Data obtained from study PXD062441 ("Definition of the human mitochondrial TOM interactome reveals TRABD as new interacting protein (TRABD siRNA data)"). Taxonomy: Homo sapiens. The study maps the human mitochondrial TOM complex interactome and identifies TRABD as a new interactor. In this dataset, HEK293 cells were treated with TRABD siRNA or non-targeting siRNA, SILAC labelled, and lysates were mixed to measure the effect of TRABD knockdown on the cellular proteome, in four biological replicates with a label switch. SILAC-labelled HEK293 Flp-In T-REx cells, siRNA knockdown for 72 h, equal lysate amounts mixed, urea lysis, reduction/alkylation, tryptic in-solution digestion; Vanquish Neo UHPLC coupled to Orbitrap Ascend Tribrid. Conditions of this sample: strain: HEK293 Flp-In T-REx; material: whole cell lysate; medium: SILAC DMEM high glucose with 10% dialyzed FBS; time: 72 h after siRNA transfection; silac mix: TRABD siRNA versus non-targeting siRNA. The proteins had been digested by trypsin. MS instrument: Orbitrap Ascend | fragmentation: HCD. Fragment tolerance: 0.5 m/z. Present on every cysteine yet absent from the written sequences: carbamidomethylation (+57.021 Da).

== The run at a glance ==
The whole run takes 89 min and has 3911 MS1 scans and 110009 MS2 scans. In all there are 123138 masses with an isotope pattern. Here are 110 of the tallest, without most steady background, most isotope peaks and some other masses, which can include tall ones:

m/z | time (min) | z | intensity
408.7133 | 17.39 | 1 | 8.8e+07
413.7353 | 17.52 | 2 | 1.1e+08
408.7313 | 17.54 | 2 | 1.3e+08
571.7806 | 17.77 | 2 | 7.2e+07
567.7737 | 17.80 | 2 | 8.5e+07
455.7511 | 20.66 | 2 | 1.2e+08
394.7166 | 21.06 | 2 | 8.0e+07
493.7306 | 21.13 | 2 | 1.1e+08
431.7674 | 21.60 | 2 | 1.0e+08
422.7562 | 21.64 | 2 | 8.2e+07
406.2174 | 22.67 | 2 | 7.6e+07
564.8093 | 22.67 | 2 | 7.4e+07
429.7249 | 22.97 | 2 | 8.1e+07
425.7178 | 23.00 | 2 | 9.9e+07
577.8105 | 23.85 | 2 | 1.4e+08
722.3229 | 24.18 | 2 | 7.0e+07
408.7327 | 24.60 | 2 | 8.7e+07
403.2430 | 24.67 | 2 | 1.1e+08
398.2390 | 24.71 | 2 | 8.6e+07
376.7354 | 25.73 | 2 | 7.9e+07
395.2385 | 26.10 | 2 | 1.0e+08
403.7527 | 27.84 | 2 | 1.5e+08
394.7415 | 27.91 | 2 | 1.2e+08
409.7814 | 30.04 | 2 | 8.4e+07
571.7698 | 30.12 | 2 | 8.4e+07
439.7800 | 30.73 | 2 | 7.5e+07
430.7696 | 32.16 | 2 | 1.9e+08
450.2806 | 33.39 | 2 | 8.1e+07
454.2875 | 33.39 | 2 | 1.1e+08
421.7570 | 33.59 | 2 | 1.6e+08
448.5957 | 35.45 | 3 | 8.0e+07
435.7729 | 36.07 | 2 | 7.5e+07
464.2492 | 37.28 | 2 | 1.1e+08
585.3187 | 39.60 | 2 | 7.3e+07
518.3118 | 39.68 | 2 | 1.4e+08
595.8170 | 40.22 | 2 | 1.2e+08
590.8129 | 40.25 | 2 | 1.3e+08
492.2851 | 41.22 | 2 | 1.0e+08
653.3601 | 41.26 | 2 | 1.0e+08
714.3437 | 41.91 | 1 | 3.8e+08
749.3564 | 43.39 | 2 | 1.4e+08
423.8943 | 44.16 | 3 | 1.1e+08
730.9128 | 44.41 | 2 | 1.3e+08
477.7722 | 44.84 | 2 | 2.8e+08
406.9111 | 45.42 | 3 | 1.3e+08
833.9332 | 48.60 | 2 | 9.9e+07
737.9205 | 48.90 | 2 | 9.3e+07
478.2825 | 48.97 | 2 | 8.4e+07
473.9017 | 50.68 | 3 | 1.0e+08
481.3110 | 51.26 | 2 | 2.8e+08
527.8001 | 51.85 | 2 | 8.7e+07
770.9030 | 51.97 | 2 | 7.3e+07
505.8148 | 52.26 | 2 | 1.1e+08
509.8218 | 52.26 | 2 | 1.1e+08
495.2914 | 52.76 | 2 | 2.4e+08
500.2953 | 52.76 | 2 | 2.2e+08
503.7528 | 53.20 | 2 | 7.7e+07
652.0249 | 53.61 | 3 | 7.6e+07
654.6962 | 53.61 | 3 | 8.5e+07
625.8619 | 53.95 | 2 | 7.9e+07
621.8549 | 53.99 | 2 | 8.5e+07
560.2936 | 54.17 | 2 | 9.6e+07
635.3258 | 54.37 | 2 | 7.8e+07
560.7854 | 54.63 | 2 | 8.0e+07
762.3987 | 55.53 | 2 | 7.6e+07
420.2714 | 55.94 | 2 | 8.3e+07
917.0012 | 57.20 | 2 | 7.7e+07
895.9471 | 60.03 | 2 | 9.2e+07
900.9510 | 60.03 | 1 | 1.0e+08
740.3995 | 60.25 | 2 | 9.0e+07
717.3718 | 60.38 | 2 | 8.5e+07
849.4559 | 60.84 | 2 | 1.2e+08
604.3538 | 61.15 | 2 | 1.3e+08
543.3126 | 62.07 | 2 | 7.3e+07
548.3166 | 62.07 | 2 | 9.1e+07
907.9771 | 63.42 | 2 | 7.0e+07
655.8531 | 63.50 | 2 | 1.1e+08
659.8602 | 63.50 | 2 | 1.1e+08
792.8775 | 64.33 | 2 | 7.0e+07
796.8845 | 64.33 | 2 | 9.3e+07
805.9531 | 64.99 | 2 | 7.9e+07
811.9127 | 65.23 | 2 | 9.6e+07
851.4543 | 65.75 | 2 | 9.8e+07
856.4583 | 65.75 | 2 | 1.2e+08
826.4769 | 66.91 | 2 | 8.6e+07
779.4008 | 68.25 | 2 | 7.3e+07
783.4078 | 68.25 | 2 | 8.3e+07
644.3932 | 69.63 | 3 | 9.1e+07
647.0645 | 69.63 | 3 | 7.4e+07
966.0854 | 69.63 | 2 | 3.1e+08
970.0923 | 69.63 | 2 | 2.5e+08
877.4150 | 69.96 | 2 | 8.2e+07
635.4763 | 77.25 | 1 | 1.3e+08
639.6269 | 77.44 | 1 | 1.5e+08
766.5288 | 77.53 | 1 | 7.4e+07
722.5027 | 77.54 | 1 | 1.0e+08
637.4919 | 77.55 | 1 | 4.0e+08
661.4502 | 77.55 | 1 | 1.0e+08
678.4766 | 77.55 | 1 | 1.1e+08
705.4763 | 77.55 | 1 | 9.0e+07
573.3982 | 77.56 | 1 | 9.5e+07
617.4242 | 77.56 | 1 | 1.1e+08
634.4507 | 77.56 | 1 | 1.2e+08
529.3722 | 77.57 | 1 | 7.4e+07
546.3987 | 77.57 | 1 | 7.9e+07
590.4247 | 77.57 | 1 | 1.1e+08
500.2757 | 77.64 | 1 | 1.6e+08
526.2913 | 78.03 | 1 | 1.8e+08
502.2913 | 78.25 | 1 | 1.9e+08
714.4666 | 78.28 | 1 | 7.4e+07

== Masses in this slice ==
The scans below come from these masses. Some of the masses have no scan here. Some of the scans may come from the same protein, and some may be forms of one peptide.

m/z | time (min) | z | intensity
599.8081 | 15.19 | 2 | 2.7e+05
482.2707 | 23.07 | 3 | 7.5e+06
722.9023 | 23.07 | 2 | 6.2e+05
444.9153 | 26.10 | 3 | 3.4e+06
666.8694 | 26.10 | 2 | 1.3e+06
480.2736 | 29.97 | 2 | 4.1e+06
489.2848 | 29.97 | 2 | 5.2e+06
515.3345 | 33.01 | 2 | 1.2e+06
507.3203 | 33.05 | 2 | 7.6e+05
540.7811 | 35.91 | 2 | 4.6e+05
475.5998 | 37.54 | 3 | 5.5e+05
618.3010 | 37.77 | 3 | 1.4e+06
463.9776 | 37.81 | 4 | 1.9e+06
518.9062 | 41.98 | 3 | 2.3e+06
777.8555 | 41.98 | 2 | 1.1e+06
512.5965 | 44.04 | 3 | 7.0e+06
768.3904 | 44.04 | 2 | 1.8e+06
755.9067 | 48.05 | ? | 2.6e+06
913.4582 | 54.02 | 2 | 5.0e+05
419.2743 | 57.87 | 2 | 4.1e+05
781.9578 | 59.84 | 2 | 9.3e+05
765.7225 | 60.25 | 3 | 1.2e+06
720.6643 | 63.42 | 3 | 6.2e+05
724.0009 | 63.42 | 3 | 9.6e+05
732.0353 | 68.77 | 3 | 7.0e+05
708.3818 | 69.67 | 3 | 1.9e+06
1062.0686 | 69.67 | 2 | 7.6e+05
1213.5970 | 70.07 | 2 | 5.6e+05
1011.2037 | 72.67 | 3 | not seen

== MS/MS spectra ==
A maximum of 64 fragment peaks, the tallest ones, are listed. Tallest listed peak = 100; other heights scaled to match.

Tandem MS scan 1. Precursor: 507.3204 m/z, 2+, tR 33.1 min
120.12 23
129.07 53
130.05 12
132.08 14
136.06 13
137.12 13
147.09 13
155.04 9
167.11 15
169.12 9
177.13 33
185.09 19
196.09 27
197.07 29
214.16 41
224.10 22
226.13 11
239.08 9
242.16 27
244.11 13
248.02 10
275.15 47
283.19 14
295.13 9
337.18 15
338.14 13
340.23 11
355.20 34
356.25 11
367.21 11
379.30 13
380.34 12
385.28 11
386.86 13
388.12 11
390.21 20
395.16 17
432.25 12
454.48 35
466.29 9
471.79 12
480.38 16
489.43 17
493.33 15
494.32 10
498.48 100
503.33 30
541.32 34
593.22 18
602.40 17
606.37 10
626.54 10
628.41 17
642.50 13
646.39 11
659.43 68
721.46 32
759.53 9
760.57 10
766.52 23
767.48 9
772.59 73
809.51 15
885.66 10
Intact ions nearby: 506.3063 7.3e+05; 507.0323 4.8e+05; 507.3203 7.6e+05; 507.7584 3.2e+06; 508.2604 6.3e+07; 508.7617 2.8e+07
Rank 1: QILGVIDKK
Estimated probability: 99%
Other possibilities: none
Protein: Caprin-1 (CAPRIN1, Q14444)
Peak annotations: {"y1-H2O": 129.07, "y1": 147.09, "a2": 214.16, "b2-H2O": 224.10, "b2": 242.16, "y2": 275.15, "b3-H2O": 337.18, "b3": 355.20, "b3 13C": 356.25, "y7(2+)": 386.86, "y3": 390.21, "b5-H2O": 493.33, "precursor-H2O(2+)": 498.48, "y4": 503.33, "y5": 602.40, "b6-H2O": 606.37, "y6": 659.43, "b7-H2O": 721.46, "y7": 772.59, "y8": 885.66}

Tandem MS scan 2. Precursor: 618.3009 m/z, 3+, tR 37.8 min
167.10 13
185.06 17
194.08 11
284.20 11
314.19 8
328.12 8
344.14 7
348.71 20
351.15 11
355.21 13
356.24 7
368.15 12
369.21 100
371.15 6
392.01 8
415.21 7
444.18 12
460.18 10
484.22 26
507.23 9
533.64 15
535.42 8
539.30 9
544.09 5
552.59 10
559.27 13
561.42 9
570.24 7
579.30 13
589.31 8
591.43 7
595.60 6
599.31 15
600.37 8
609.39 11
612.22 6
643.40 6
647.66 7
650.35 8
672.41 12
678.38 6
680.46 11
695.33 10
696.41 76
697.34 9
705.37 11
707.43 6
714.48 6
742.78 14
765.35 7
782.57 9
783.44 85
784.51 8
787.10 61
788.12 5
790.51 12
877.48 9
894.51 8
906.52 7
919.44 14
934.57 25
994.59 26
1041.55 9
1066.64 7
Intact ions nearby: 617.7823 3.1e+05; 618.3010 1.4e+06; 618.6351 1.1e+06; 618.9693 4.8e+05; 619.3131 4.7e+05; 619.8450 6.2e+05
Rank 1: SGK[Label:13C(6)15N(2)]YDLDFK[Label:13C(6)15N(2)]SPDDPSR[Label:13C(6)15N(4)]
Estimated probability: 99%
Other possibilities: none
Protein: Alpha-enolase (ENO1, P06733)
Peak annotations: {"y1-H2O": 167.10, "y1": 185.06, "y6(2+)": 348.71, "y3-H2O": 351.15, "y3": 369.21, "b4": 444.18, "y8(2+)": 460.18, "y4": 484.22, "y9(2+)": 533.64, "b5": 559.27, "b10(2+)": 579.30, "y10(2+)": 591.43, "y5": 599.31, "y5 13C": 600.37, "b6": 672.41, "y6-H2O": 678.38, "y6": 696.41, "y6 13C": 697.34, "y12(2+)": 705.37, "b13(2+)": 742.78, "y7-H2O": 765.35, "b14-H2O(2+)": 782.57, "y7": 783.44, "y7 13C": 784.51, "y13(2+)": 787.10, "y8": 919.44, "b8": 934.57, "y9": 1066.64}

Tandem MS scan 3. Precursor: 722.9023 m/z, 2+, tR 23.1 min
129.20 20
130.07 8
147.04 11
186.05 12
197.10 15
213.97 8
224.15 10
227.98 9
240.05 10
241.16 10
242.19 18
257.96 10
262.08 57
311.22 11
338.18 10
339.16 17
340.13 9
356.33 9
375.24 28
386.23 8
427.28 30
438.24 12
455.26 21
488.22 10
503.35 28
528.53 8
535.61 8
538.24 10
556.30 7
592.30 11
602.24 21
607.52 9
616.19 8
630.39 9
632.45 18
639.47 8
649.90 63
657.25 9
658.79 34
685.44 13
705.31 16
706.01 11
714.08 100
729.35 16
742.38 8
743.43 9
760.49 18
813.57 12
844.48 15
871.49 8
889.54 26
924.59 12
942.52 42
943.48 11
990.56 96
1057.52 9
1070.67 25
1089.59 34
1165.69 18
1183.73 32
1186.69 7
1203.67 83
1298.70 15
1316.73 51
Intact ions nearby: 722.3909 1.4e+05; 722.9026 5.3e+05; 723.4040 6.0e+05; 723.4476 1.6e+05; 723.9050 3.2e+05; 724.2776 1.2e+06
Rank 1: KLNVTEQEKIDK
Estimated probability: 99%
Other possibilities: none
Protein: Alpha-enolase (ENO1, P06733)
Peak annotations: {"y1-H2O": 129.20, "y1": 147.04, "b2-H2O": 224.15, "b2": 242.19, "y2": 262.08, "b3-H2O": 338.18, "b3-NH3": 339.16, "b3": 356.33, "y3": 375.24, "a4": 427.28, "b4-NH3": 438.24, "b4": 455.26, "y4": 503.35, "b5": 556.30, "y5": 632.45, "b11(2+) or y11-H2O(2+)": 649.90, "y11(2+)": 658.79, "b6": 685.44, "precursor-H2O(2+)": 714.08, "y6-NH3": 743.43, "y6": 760.49, "b7": 813.57, "y7-H2O": 871.49, "y7": 889.54, "b8-H2O": 924.59, "b8": 942.52, "b8 13C": 943.48, "y8": 990.56, "b9": 1070.67, "y9": 1089.59, "b10-H2O": 1165.69, "b10": 1183.73, "y10-NH3": 1186.69, "y10": 1203.67, "b11": 1298.70, "y11": 1316.73}

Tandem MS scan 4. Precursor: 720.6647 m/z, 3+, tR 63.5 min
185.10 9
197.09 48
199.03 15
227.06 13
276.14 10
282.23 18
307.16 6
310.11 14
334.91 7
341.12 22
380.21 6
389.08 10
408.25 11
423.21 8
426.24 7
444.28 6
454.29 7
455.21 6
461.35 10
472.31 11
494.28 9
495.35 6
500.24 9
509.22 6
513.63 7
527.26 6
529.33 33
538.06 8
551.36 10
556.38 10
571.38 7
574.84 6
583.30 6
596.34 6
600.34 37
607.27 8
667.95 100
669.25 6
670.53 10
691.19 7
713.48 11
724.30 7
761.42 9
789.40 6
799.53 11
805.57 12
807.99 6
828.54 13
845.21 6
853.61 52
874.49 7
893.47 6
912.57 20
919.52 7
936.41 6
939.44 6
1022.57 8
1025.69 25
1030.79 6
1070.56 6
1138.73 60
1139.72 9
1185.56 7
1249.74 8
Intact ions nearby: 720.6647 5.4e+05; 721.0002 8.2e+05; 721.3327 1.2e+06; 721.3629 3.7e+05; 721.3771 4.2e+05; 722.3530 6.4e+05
Rank 1: EHINLGCDMDFDIAGPSIR
Estimated probability: 99%
Other possibilities: none
Protein: Non-selective voltage-gated ion channel VDAC1 (VDAC1, P21796)
Peak annotations: {"b3": 380.21, "y4-H2O": 454.29, "y4": 472.31, "b4": 494.28, "y5": 529.33, "y6-NH3": 583.30, "y6": 600.34, "b5": 607.27, "y7": 713.48, "b12(2+)": 724.30, "y8": 828.54, "b16(2+)": 893.47, "b8": 939.44, "b9": 1070.56, "b10": 1185.56}

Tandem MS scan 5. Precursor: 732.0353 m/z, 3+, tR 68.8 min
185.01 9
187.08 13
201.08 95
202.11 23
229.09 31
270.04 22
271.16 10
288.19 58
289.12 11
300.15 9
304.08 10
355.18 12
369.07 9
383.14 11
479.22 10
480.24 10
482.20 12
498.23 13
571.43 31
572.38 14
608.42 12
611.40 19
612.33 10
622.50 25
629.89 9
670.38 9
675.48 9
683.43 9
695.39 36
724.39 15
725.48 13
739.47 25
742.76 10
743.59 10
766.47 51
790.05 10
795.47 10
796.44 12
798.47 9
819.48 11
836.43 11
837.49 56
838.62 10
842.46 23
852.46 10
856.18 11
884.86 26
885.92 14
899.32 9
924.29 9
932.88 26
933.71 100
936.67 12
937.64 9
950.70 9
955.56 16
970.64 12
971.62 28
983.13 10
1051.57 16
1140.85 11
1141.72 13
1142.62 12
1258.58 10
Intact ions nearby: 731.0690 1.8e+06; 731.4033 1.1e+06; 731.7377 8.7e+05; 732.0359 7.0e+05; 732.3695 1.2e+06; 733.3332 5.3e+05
Rank 1: AGYTDK[Label:13C(6)15N(2)]VVIGMDVAASEFFR[Label:13C(6)15N(4)]
Estimated probability: 99%
Other possibilities: none
Protein: Alpha-enolase (ENO1, P06733)
Peak annotations: {"y3": 479.22, "a5": 480.24, "y4": 608.42, "b12(2+)": 629.89, "b13-H2O(2+)": 670.38, "y5": 695.39, "y6": 766.47, "y7-H2O": 819.48, "y7": 837.49, "y7 13C": 838.62, "b8": 842.46, "y8": 936.67, "b9": 955.56, "y9": 1051.57, "b12": 1258.58}

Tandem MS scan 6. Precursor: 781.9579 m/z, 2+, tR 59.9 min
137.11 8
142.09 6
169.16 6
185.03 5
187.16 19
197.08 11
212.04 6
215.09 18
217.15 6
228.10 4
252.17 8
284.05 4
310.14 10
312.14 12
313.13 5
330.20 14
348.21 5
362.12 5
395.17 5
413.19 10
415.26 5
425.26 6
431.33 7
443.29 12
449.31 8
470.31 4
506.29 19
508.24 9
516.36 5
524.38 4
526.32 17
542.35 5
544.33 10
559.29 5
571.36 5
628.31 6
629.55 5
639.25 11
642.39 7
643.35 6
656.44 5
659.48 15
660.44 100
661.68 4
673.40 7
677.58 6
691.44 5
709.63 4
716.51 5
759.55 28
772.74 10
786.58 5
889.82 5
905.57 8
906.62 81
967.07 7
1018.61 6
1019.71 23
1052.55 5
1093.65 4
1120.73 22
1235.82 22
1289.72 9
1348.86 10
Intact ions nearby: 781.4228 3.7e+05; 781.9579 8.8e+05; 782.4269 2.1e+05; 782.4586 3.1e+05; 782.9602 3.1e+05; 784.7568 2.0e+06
Rank 1: LTLDTIFVPNTGK[Label:13C(6)15N(2)]K[Label:13C(6)15N(2)]
Estimated probability: 99%
Other possibilities: none
Protein: Non-selective voltage-gated ion channel VDAC3 (VDAC3, Q9Y277)
Peak annotations: {"y1-H2O": 137.11, "a2": 187.16, "b2-H2O": 197.08, "b2": 215.09, "b3-H2O": 310.14, "y3": 348.21, "a4": 415.26, "b4-H2O": 425.26, "y4-H2O": 431.33, "b4": 443.29, "y4": 449.31, "a5": 516.36, "b5-H2O": 526.32, "b5": 544.33, "y6-H2O": 642.39, "y6": 660.44, "y13-H2O(2+)": 716.51, "y7": 759.55, "b7-H2O": 786.58, "y8": 906.62, "y9": 1019.71, "y10": 1120.73, "y11": 1235.82, "y12": 1348.86}

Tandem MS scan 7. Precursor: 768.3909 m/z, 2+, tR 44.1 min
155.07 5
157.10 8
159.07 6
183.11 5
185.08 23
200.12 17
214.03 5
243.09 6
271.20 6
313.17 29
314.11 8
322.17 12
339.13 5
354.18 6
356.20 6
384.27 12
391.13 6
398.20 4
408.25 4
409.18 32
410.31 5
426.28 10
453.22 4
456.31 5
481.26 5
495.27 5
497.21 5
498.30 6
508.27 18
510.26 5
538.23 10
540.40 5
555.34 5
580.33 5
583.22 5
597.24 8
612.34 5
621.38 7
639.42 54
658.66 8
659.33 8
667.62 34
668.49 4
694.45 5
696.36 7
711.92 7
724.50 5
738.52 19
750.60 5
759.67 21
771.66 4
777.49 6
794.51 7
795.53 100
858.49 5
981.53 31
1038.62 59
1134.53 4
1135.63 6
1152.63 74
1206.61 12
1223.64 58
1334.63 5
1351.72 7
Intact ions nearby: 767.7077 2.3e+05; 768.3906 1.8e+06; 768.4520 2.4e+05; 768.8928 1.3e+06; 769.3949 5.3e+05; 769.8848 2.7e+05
Rank 1: LAQANGWGVMVSHR[Label:13C(6)15N(4)]
Estimated probability: 99%
Other possibilities: none
Protein: Alpha-enolase (ENO1, P06733)
Peak annotations: {"a2": 157.10, "imm(W)": 159.07, "y1 or b2": 185.08, "b3": 313.17, "y2": 322.17, "a4": 356.20, "b4": 384.27, "y7(2+)": 398.20, "y3": 409.18, "y3 13C": 410.31, "b5-NH3": 481.26, "b5": 498.30, "y4": 508.27, "b6-NH3": 538.23, "b6": 555.34, "y11(2+)": 612.34, "y5-H2O": 621.38, "y5": 639.42, "y12-H2O(2+) or b13-H2O(2+)": 667.62, "y13(2+)": 711.92, "b7-NH3": 724.50, "y6": 738.52, "precursor-H2O(2+)": 759.67, "y7-H2O": 777.49, "y7": 795.53, "y8": 981.53, "y9": 1038.62, "y10-H2O": 1134.53, "y10-NH3": 1135.63, "y10": 1152.63, "y11-NH3": 1206.61, "y11": 1223.64}

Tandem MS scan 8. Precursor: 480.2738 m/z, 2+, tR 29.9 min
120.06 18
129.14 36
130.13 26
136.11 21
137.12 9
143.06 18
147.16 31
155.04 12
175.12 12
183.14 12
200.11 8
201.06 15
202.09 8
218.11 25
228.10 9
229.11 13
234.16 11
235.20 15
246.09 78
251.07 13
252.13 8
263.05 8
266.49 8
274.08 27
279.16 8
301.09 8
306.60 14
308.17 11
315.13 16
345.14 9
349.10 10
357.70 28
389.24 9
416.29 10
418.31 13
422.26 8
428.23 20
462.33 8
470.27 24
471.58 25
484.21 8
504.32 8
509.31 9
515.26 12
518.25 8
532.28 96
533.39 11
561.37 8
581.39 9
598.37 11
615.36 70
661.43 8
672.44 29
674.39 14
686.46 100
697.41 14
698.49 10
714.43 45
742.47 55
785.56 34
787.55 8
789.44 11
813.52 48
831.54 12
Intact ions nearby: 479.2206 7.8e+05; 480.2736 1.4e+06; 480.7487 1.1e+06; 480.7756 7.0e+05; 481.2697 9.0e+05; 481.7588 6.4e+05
Rank 1: NFRNPLAK
Estimated probability: 99%
Other possibilities: none
Protein: Alpha-enolase (ENO1, P06733)
Peak annotations: {"imm(F)": 120.06, "y1-H2O": 129.14, "y1": 147.16, "y2": 218.11, "a2": 234.16, "b3": 418.31, "y4": 428.23, "precursor-H2O(2+)": 471.58, "a4": 504.32, "b4-NH3": 515.26, "b4": 532.28, "b4 13C": 533.39, "y6": 698.49, "b6": 742.47, "b7": 813.52}

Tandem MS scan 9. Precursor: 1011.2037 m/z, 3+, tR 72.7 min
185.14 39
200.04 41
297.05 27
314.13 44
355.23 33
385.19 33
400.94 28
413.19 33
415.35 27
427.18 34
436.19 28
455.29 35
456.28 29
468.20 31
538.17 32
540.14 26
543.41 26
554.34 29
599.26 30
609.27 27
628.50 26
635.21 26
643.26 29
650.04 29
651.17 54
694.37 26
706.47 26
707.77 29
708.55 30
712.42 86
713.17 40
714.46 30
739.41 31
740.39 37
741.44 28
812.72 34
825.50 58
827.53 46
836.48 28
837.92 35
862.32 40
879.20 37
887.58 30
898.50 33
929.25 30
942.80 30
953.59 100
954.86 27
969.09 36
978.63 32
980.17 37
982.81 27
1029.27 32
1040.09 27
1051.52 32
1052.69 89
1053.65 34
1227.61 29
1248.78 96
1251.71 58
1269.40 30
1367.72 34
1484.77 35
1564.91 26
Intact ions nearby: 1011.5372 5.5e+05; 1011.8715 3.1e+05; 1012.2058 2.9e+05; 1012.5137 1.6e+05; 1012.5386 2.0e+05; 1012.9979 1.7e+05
Rank 1: AQNVTLEAILQNATSDNPVVQLSAVQAAR[Label:13C(6)15N(4)]
Estimated probability: 99%
Other possibilities: none
Protein: Importin subunit alpha-4 (KPNA3, O00505)
Peak annotations: {"y1": 185.14, "b2": 200.04, "b3": 314.13, "b4": 413.19, "y4": 455.29, "y5": 554.34, "b6-H2O": 609.27, "y7-H2O": 694.37, "y7": 712.42, "y14(2+)": 739.41, "y8": 825.50, "b8": 827.53, "y9": 953.59, "b20(2+)": 1040.09, "y10": 1052.69, "y12": 1248.78, "y15": 1564.91}

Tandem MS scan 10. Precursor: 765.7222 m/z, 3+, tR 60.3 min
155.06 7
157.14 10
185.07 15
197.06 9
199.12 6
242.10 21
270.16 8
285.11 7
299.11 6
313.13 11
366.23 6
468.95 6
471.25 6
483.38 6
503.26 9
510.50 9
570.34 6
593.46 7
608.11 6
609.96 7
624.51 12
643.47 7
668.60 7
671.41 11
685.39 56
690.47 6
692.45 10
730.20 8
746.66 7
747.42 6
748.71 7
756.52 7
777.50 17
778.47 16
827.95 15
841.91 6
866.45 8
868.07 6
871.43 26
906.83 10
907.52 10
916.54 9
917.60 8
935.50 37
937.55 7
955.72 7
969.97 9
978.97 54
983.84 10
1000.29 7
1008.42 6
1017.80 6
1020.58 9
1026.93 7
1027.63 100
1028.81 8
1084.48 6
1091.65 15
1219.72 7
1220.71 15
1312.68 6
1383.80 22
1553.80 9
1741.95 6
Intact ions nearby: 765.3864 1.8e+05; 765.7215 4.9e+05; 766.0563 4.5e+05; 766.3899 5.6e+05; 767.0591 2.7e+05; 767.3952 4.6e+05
Rank 1: AAVPSGASTGIYEALELR[Label:13C(6)15N(4)]DNDK[Label:13C(6)15N(2)]
Estimated probability: 99%
Other possibilities: none
Protein: Alpha-enolase (ENO1, P06733)
Peak annotations: {"y1": 155.06, "b3 or b6(2+)": 242.10, "y2": 270.16, "y3-H2O": 366.23, "b6": 483.38, "y19(3+)": 685.39, "y11(2+)": 692.45, "y13(2+)": 777.50, "y6": 778.47, "y14(2+)": 827.95, "y15(2+)": 871.43, "y16(2+)": 906.83, "y7": 907.52, "y17(2+)": 935.50, "y18-H2O(2+)": 969.97, "y18(2+)": 978.97, "y8": 1020.58, "y19(2+)": 1027.63, "y9": 1091.65, "y10": 1220.71, "y11": 1383.80, "y13": 1553.80, "y15": 1741.95}

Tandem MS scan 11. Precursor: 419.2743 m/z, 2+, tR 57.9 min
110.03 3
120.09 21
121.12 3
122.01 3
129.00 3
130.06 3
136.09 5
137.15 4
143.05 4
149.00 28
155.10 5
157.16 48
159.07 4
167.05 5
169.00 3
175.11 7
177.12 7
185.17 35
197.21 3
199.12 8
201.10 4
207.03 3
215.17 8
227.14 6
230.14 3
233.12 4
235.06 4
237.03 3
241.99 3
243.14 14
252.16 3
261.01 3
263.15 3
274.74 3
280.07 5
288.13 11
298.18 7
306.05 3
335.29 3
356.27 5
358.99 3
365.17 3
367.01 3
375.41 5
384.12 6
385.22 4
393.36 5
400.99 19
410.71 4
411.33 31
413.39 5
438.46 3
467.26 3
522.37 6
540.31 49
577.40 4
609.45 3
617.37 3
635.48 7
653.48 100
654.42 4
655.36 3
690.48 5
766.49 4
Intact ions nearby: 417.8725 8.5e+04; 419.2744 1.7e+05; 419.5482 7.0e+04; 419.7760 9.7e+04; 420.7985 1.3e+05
Rank 1: ALLELLR[Label:13C(6)15N(4)]
Estimated probability: 99%
Other possibilities: none
Protein: Bystin (BYSL, Q13895) (or a close relative)
Peak annotations: {"a2": 157.16, "y1 or b2": 185.17, "y3-H2O": 393.36, "y3": 411.33, "y4": 540.31, "y5": 653.48, "y5 13C": 654.42, "y6": 766.49}

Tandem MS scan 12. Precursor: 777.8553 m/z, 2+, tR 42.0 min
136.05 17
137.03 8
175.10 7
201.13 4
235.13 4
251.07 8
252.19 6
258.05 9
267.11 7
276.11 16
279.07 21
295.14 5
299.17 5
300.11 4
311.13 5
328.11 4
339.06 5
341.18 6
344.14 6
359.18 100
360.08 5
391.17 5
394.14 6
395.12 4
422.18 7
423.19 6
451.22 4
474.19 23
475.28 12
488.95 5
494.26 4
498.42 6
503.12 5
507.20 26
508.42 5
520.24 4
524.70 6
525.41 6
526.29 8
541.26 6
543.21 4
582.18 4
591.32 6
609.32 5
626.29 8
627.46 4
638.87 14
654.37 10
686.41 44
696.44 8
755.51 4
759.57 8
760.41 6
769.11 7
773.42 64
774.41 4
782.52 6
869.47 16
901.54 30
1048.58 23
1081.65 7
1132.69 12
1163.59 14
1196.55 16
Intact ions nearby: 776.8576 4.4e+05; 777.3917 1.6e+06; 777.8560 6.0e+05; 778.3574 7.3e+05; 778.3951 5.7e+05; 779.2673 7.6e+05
Rank 1: YDLDFKSPDDPSR
Estimated probability: 99%
Other possibilities: none
Protein: Alpha-enolase (ENO1, P06733)
Peak annotations: {"y1": 175.10, "a2": 251.07, "b2": 279.07, "y3-H2O": 341.18, "y3": 359.18, "y3 13C": 360.08, "y4": 474.19, "b4": 507.20, "a5": 626.29, "y11(2+)": 638.87, "b5": 654.37, "y6": 686.41, "y12(2+)": 696.44, "precursor-H2O(2+)": 769.11, "y7": 773.42, "y7 13C": 774.41, "b6": 782.52, "b7": 869.47, "y8": 901.54, "y9": 1048.58, "b9": 1081.65, "y10": 1163.59, "b10": 1196.55}

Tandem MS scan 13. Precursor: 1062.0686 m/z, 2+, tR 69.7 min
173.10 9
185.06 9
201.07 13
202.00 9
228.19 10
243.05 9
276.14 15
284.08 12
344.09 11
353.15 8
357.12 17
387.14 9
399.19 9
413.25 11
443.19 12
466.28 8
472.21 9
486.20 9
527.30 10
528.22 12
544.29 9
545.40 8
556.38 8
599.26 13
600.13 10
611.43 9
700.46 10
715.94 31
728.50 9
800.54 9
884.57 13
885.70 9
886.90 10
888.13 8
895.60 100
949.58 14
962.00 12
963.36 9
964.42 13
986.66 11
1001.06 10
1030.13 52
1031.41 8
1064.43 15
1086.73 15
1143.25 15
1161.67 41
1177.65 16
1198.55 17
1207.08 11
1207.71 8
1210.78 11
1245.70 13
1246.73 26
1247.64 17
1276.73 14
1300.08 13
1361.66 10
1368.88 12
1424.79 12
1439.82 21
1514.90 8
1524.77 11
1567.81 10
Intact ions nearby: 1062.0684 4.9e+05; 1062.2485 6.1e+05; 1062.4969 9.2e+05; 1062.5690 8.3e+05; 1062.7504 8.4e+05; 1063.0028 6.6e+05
Rank 1: TVLELQYVLDK[Label:13C(6)15N(2)]LGDDEVR[Label:13C(6)15N(4)]
Estimated probability: 99%
Other possibilities: none
Protein: Caprin-1 (CAPRIN1, Q14444)
Peak annotations: {"a2": 173.10, "y1": 185.06, "b2": 201.07, "y2": 284.08, "y3": 413.25, "b4": 443.19, "y4": 528.22, "b5": 556.38, "y6": 700.46, "y8": 949.58, "y16(2+)": 962.00, "y9": 1064.43, "y10": 1177.65, "y11": 1276.73, "y12": 1439.82, "y13": 1567.81}

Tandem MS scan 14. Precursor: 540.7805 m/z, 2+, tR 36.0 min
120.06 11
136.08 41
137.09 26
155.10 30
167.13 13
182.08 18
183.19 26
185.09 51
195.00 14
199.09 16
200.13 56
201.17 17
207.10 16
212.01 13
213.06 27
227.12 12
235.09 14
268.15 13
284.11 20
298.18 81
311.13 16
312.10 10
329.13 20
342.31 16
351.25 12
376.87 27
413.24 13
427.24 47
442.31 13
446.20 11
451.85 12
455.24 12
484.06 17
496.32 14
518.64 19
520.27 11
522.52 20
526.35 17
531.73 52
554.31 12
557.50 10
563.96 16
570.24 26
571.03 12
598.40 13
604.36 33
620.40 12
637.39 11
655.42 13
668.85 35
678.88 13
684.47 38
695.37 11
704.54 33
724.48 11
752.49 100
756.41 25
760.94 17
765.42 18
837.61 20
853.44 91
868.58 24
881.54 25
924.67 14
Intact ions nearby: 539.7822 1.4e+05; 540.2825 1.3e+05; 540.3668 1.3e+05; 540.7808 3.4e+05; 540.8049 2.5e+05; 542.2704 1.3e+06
Rank 1: QAEPELDLR[Label:13C(6)15N(4)]
Estimated probability: 99%
Other possibilities: none
Protein: Calpastatin (CAST, P20810)
Peak annotations: {"y1-H2O": 167.13, "b2-H2O": 182.08, "y1": 185.09, "b2": 200.13, "y2": 298.18, "b3-H2O": 311.13, "b3": 329.13, "y6(2+)": 376.87, "y3": 413.24, "y4": 526.35, "precursor-H2O(2+)": 531.73, "y5-H2O": 637.39, "y5": 655.42, "y6": 752.49, "b7-H2O": 765.42, "y7": 881.54}

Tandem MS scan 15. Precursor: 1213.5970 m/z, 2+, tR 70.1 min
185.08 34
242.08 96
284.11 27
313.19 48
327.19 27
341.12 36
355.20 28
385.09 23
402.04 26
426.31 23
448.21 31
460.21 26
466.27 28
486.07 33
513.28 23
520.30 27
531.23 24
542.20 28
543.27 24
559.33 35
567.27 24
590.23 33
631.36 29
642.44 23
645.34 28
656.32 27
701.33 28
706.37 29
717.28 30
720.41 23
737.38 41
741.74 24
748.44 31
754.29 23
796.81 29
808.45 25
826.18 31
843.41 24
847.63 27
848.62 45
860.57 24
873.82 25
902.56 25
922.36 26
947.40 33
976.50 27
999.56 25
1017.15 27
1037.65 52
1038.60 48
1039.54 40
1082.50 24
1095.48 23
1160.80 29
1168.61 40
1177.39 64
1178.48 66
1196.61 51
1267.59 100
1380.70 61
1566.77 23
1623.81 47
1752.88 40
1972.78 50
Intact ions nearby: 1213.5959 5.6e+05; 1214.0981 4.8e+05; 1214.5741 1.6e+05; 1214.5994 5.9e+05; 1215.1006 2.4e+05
Rank 1: GALVLGYEGWLAGYQMNFETAK[Label:13C(6)15N(2)]
Estimated probability: 99%
Other possibilities: none
Protein: Non-selective voltage-gated ion channel VDAC1 (VDAC1, P21796)
Peak annotations: {"b3": 242.08, "y3": 327.19, "b4": 341.12, "a5": 426.31, "b7-H2O": 656.32, "y6": 717.28, "b9-NH3": 843.41, "y7": 848.62, "b9": 860.57, "y8": 976.50, "y10": 1196.61, "y11": 1267.59, "y12": 1380.70, "y13": 1566.77, "y14": 1623.81, "y15": 1752.88, "y17": 1972.78}

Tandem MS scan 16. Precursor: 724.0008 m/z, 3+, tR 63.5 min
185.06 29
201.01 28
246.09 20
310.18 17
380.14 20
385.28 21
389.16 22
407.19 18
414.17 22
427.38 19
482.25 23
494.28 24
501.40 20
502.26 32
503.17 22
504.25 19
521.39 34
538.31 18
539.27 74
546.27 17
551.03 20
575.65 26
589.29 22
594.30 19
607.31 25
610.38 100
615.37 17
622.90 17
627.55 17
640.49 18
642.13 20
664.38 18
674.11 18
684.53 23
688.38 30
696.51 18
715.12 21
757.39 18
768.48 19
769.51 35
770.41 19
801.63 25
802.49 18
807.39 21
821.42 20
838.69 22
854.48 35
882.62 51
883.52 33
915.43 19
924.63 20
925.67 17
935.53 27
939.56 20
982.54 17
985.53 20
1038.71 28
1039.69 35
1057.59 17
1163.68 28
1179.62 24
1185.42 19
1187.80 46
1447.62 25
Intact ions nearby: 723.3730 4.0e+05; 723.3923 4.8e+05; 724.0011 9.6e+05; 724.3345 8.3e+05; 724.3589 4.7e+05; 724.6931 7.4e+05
Compared with scan 4, the neutral mass is about 10.01 Da heavier. The peaks in common include scan 4's b3, b4, b5 and b10. Shifted by that mass: scan 4's y4 to 482.25, y5 to 539.27, y6 to 610.38.
Rank 1: EHINLGCDMDFDIAGPSIR[Label:13C(6)15N(4)]
Estimated probability: 99%
Other possibilities: none
Protein: Non-selective voltage-gated ion channel VDAC1 (VDAC1, P21796)
Peak annotations: {"y1": 185.06, "b3": 380.14, "y3": 385.28, "y4": 482.25, "b4": 494.28, "y5": 539.27, "y10(2+)": 551.03, "b5-H2O": 589.29, "b5": 607.31, "y6": 610.38, "b6": 664.38, "y12(2+)": 674.11, "b7-NH3 or b14-H2O(2+)": 807.39, "y8-NH3": 821.42, "y9": 985.53, "b10": 1185.42, "b12": 1447.62}

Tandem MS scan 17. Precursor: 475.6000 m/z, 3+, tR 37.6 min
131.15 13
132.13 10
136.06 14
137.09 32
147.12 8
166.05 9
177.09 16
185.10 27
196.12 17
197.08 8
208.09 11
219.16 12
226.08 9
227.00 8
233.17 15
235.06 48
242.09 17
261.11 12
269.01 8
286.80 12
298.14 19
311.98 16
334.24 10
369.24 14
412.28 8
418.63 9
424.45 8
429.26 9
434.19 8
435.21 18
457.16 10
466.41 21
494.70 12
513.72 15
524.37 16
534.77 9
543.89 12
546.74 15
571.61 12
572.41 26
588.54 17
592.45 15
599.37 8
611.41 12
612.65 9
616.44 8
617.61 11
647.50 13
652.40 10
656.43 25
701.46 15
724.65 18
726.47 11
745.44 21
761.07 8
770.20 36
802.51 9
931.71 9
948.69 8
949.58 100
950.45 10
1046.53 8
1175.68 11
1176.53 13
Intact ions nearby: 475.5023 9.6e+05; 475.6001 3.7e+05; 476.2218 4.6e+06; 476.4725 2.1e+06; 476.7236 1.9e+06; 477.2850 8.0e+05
Rank 1: LQPHPQLSPEIR[Label:13C(6)15N(4)]
Estimated probability: 99%
Other possibilities: none
Protein: Bystin (BYSL, Q13895)
Peak annotations: {"y1": 185.10, "b2": 242.09, "y2": 298.14, "y4": 524.37, "y9(2+)": 543.89, "y10(2+)": 592.45, "y5": 611.41, "y11(2+)": 656.43, "b6": 701.46, "y6": 724.65, "y8": 949.58, "y8 13C": 950.45}

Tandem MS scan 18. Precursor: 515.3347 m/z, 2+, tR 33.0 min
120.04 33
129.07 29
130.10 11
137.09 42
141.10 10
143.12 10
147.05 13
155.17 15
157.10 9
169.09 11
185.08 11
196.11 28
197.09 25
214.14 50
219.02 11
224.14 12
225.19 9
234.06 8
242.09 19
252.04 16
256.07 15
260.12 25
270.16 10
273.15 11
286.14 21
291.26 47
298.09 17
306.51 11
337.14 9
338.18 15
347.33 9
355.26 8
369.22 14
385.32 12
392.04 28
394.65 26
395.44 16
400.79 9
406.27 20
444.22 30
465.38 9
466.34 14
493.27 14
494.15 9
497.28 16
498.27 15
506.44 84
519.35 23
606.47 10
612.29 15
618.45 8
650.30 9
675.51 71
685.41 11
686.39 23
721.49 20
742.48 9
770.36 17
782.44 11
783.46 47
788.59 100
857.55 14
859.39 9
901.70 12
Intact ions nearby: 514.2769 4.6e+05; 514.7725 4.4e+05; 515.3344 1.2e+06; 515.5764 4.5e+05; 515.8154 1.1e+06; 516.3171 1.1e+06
Compared with scan 1, this peptide measures about 16.03 Da heavier. The peaks in common include that scan's b2 and b3. Shifted by that mass: scan 1's y2 to 291.26, y3 to 406.27, y4 to 519.35, y5 to 618.45, y6 to 675.51.
Rank 1: QILGVIDK[Label:13C(6)15N(2)]K[Label:13C(6)15N(2)]
Estimated probability: 99%
Other possibilities: none
Protein: Caprin-1 (CAPRIN1, Q14444)
Peak annotations: {"y1-H2O": 137.09, "y1": 155.17, "a2": 214.14, "b2-H2O": 224.14, "b2": 242.09, "y2": 291.26, "b3-H2O": 337.14, "b3-NH3": 338.18, "b3": 355.26, "y3": 406.27, "b5-H2O": 493.27, "precursor-H2O(2+)": 506.44, "y4": 519.35, "b6-H2O": 606.47, "y5": 618.45, "y6": 675.51, "b7-H2O": 721.49, "y7": 788.59, "b8-H2O": 857.55, "y8": 901.70}

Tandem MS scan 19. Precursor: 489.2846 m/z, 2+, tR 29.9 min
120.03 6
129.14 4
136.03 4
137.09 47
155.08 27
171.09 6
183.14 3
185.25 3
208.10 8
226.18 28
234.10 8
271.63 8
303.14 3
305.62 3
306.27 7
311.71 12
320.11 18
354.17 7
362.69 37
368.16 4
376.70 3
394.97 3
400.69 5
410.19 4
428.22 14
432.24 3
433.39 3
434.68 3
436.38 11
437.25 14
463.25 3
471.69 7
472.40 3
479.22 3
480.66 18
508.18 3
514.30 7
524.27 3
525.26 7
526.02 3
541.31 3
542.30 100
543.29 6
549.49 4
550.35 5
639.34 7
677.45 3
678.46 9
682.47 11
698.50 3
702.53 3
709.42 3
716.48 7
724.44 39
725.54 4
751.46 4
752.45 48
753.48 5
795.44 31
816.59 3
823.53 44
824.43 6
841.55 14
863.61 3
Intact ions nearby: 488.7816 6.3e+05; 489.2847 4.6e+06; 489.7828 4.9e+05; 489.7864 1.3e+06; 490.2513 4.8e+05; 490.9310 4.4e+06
Rank 1: NFR[Label:13C(6)15N(4)]NPLAK[Label:13C(6)15N(2)]
Estimated probability: 99%
Other possibilities: none
Protein: Alpha-enolase (ENO1, P06733)
Peak annotations: {"imm(F)": 120.03, "y1-H2O": 137.09, "y1": 155.08, "y2-H2O": 208.10, "y2": 226.18, "a2": 234.10, "b4(2+)": 271.63, "b5(2+)": 320.11, "b3-H2O": 410.19, "b3": 428.22, "y7(2+)": 432.24, "y4": 436.38, "a4": 514.30, "b4-H2O": 524.27, "b4-NH3": 525.26, "b4": 542.30, "b4 13C": 543.29, "y5": 550.35, "b5": 639.34, "y6-H2O": 698.50, "y6": 716.48, "a6": 724.44, "b6": 752.45, "b6 13C": 753.48, "b7": 823.53, "b7 13C": 824.43, "y7": 863.61}

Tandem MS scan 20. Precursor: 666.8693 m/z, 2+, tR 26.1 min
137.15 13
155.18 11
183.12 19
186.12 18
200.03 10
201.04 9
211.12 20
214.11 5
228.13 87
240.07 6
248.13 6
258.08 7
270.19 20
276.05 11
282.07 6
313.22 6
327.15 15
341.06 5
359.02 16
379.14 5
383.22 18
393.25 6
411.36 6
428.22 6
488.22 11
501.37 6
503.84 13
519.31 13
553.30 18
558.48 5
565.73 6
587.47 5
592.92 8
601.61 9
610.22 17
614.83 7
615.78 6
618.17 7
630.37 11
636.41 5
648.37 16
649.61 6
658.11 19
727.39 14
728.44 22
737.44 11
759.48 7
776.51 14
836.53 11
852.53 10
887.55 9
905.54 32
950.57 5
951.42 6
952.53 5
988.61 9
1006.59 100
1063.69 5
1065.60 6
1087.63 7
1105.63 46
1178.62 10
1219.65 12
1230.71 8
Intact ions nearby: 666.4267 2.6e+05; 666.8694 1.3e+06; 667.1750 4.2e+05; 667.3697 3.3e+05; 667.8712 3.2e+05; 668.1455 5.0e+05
Rank 1: LNVTEQEK[Label:13C(6)15N(2)]IDK[Label:13C(6)15N(2)]
Estimated probability: 99%
Other possibilities: none
Protein: Alpha-enolase (ENO1, P06733)
Peak annotations: {"y1-H2O": 137.15, "y1": 155.18, "a2": 200.03, "b2-NH3": 211.12, "b2": 228.13, "y2": 270.19, "b3": 327.15, "y3": 383.22, "b4-NH3": 411.36, "b4": 428.22, "y4-H2O": 501.37, "y8(2+)": 503.84, "y4": 519.31, "y9(2+)": 553.30, "y5-H2O": 630.37, "y5": 648.37, "precursor-H2O(2+)": 658.11, "y6-NH3": 759.48, "y6": 776.51, "y7-H2O": 887.55, "y7": 905.54, "b8": 950.57, "y8-H2O": 988.61, "y8": 1006.59, "b9": 1063.69, "y9-H2O": 1087.63, "y9": 1105.63, "b10": 1178.62, "y10": 1219.65}

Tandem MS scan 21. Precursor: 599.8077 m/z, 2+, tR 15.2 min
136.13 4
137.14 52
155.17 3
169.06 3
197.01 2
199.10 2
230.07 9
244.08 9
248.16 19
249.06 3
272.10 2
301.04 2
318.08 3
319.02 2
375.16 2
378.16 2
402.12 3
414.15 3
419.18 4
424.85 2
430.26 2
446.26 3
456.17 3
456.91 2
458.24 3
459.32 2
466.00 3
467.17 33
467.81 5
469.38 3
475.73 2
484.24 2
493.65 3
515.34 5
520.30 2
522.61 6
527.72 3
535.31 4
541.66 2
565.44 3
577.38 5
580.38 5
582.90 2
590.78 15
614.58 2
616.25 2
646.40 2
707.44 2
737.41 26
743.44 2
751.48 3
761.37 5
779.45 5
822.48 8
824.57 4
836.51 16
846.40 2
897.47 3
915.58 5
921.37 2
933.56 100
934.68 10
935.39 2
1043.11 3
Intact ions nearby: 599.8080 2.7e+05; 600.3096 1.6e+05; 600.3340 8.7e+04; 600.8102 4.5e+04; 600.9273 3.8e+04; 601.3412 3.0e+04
Rank 1: EK[Label:13C(6)15N(2)]PVCGTTYK[Label:13C(6)15N(2)]
Estimated probability: 99%
Other possibilities: none
Protein: Caprin-1 (CAPRIN1, Q14444)
Peak annotations: {"imm(Y)": 136.13, "y1-H2O": 137.14, "y1": 155.17, "b2-H2O": 248.16, "y8(2+)": 467.17, "y4": 520.30, "y9(2+)": 535.31, "y5": 577.38, "precursor-H2O(2+)": 590.78, "y6": 737.41, "y7": 836.51, "y8-H2O": 915.58, "y8": 933.56, "y8 13C": 934.68}

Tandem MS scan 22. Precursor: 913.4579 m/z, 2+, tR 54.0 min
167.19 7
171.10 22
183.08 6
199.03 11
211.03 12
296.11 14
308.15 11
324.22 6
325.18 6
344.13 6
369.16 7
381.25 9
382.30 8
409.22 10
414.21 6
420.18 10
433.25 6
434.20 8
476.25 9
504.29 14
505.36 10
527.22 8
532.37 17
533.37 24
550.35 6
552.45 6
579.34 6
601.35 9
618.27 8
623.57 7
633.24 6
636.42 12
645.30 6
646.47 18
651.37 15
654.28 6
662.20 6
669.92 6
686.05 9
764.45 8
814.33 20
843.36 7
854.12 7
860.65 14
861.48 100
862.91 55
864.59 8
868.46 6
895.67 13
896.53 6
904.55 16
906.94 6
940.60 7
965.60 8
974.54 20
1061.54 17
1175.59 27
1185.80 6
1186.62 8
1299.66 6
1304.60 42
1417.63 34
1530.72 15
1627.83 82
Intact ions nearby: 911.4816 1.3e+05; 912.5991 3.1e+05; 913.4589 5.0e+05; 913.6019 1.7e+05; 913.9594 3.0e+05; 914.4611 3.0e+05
Rank 1: TPPLLENSLPQCYQR[Label:13C(6)15N(4)]
Estimated probability: 99%
Other possibilities: none
Protein: Zinc transporter 7 (SLC30A7, Q8NEW0)
Peak annotations: {"y1-H2O": 167.19, "a2": 171.10, "b2": 199.03, "b3": 296.11, "a4": 381.25, "b4": 409.22, "y3": 476.25, "b5-H2O": 504.29, "y9-H2O(2+)": 579.34, "y4-H2O": 618.27, "a6": 623.57, "b6-H2O": 633.24, "y4": 636.42, "b6": 651.37, "y5": 764.45, "y13(2+)": 814.33, "y6-H2O": 843.36, "y14-H2O(2+)": 854.12, "y6": 861.48, "y14(2+)": 862.91, "precursor-H2O(2+)": 904.55, "b9": 965.60, "y7": 974.54, "y8": 1061.54, "y9": 1175.59, "y10": 1304.60, "y11": 1417.63, "y12": 1530.72, "y13": 1627.83}

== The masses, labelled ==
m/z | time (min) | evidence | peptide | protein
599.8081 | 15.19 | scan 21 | EK[Label:13C(6)15N(2)]PVCGTTYK[Label:13C(6)15N(2)] | CAPRIN1
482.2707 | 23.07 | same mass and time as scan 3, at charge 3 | KLNVTEQEKIDK | ENO1
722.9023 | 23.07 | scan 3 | KLNVTEQEKIDK | ENO1
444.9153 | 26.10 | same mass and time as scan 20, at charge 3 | LNVTEQEK[Label:13C(6)15N(2)]IDK[Label:13C(6)15N(2)] | ENO1
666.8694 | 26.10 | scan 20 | LNVTEQEK[Label:13C(6)15N(2)]IDK[Label:13C(6)15N(2)] | ENO1
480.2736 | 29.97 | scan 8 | NFRNPLAK | ENO1
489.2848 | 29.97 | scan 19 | NFR[Label:13C(6)15N(4)]NPLAK[Label:13C(6)15N(2)] | ENO1
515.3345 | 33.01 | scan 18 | QILGVIDK[Label:13C(6)15N(2)]K[Label:13C(6)15N(2)] | CAPRIN1
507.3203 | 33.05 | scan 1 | QILGVIDKK | CAPRIN1
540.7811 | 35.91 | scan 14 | QAEPELDLR[Label:13C(6)15N(4)] | CAST
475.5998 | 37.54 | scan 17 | LQPHPQLSPEIR[Label:13C(6)15N(4)] | BYSL
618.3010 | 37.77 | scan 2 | SGK[Label:13C(6)15N(2)]YDLDFK[Label:13C(6)15N(2)]SPDDPSR[Label:13C(6)15N(4)] | ENO1
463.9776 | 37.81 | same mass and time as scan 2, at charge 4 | SGK[Label:13C(6)15N(2)]YDLDFK[Label:13C(6)15N(2)]SPDDPSR[Label:13C(6)15N(4)] | ENO1
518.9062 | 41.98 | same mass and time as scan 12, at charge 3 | YDLDFKSPDDPSR | ENO1
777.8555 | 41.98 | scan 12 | YDLDFKSPDDPSR | ENO1
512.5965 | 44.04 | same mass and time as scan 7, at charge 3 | LAQANGWGVMVSHR[Label:13C(6)15N(4)] | ENO1
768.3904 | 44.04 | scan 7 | LAQANGWGVMVSHR[Label:13C(6)15N(4)] | ENO1
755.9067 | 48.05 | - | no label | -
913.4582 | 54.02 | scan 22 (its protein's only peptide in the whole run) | TPPLLENSLPQCYQR[Label:13C(6)15N(4)] | SLC30A7 (rests on one peptide)
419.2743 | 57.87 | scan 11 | ALLELLR[Label:13C(6)15N(4)] | BYSL (or a close relative)
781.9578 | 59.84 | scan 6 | LTLDTIFVPNTGK[Label:13C(6)15N(2)]K[Label:13C(6)15N(2)] | VDAC3
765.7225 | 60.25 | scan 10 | AAVPSGASTGIYEALELR[Label:13C(6)15N(4)]DNDK[Label:13C(6)15N(2)] | ENO1
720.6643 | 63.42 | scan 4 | EHINLGCDMDFDIAGPSIR | VDAC1
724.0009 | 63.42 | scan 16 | EHINLGCDMDFDIAGPSIR[Label:13C(6)15N(4)] | VDAC1
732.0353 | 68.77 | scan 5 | AGYTDK[Label:13C(6)15N(2)]VVIGMDVAASEFFR[Label:13C(6)15N(4)] | ENO1
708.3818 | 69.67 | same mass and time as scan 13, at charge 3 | TVLELQYVLDK[Label:13C(6)15N(2)]LGDDEVR[Label:13C(6)15N(4)] | CAPRIN1
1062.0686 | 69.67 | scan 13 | TVLELQYVLDK[Label:13C(6)15N(2)]LGDDEVR[Label:13C(6)15N(4)] | CAPRIN1
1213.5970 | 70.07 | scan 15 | GALVLGYEGWLAGYQMNFETAK[Label:13C(6)15N(2)] | VDAC1
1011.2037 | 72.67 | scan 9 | AQNVTLEAILQNATSDNPVVQLSAVQAAR[Label:13C(6)15N(4)] | KPNA3

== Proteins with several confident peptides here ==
- Scans 1, 13, 18 and 21: 3 peptides of Caprin-1 (CAPRIN1, Q14444). These scans cover residues 56-64, 148-165 and 222-231 of its 709 residues.
- Scans 2, 3, 5, 7, 8, 10, 12, 19 and 20: 8 peptides of Alpha-enolase (ENO1, P06733). These scans cover residues 33-54, 81-92, 234-269, 359-372 and 427-434 of its 434 residues.
- Scans 4, 15 and 16: 2 peptides of Non-selective voltage-gated ion channel VDAC1 (VDAC1, P21796). These scans cover residues 121-161 of its 283 residues.
- Scans 11 and 17: 2 peptides of Bystin (BYSL, Q13895). These scans cover residues 400-418 of its 437 residues. 1 of the peptides could also come from a close relative.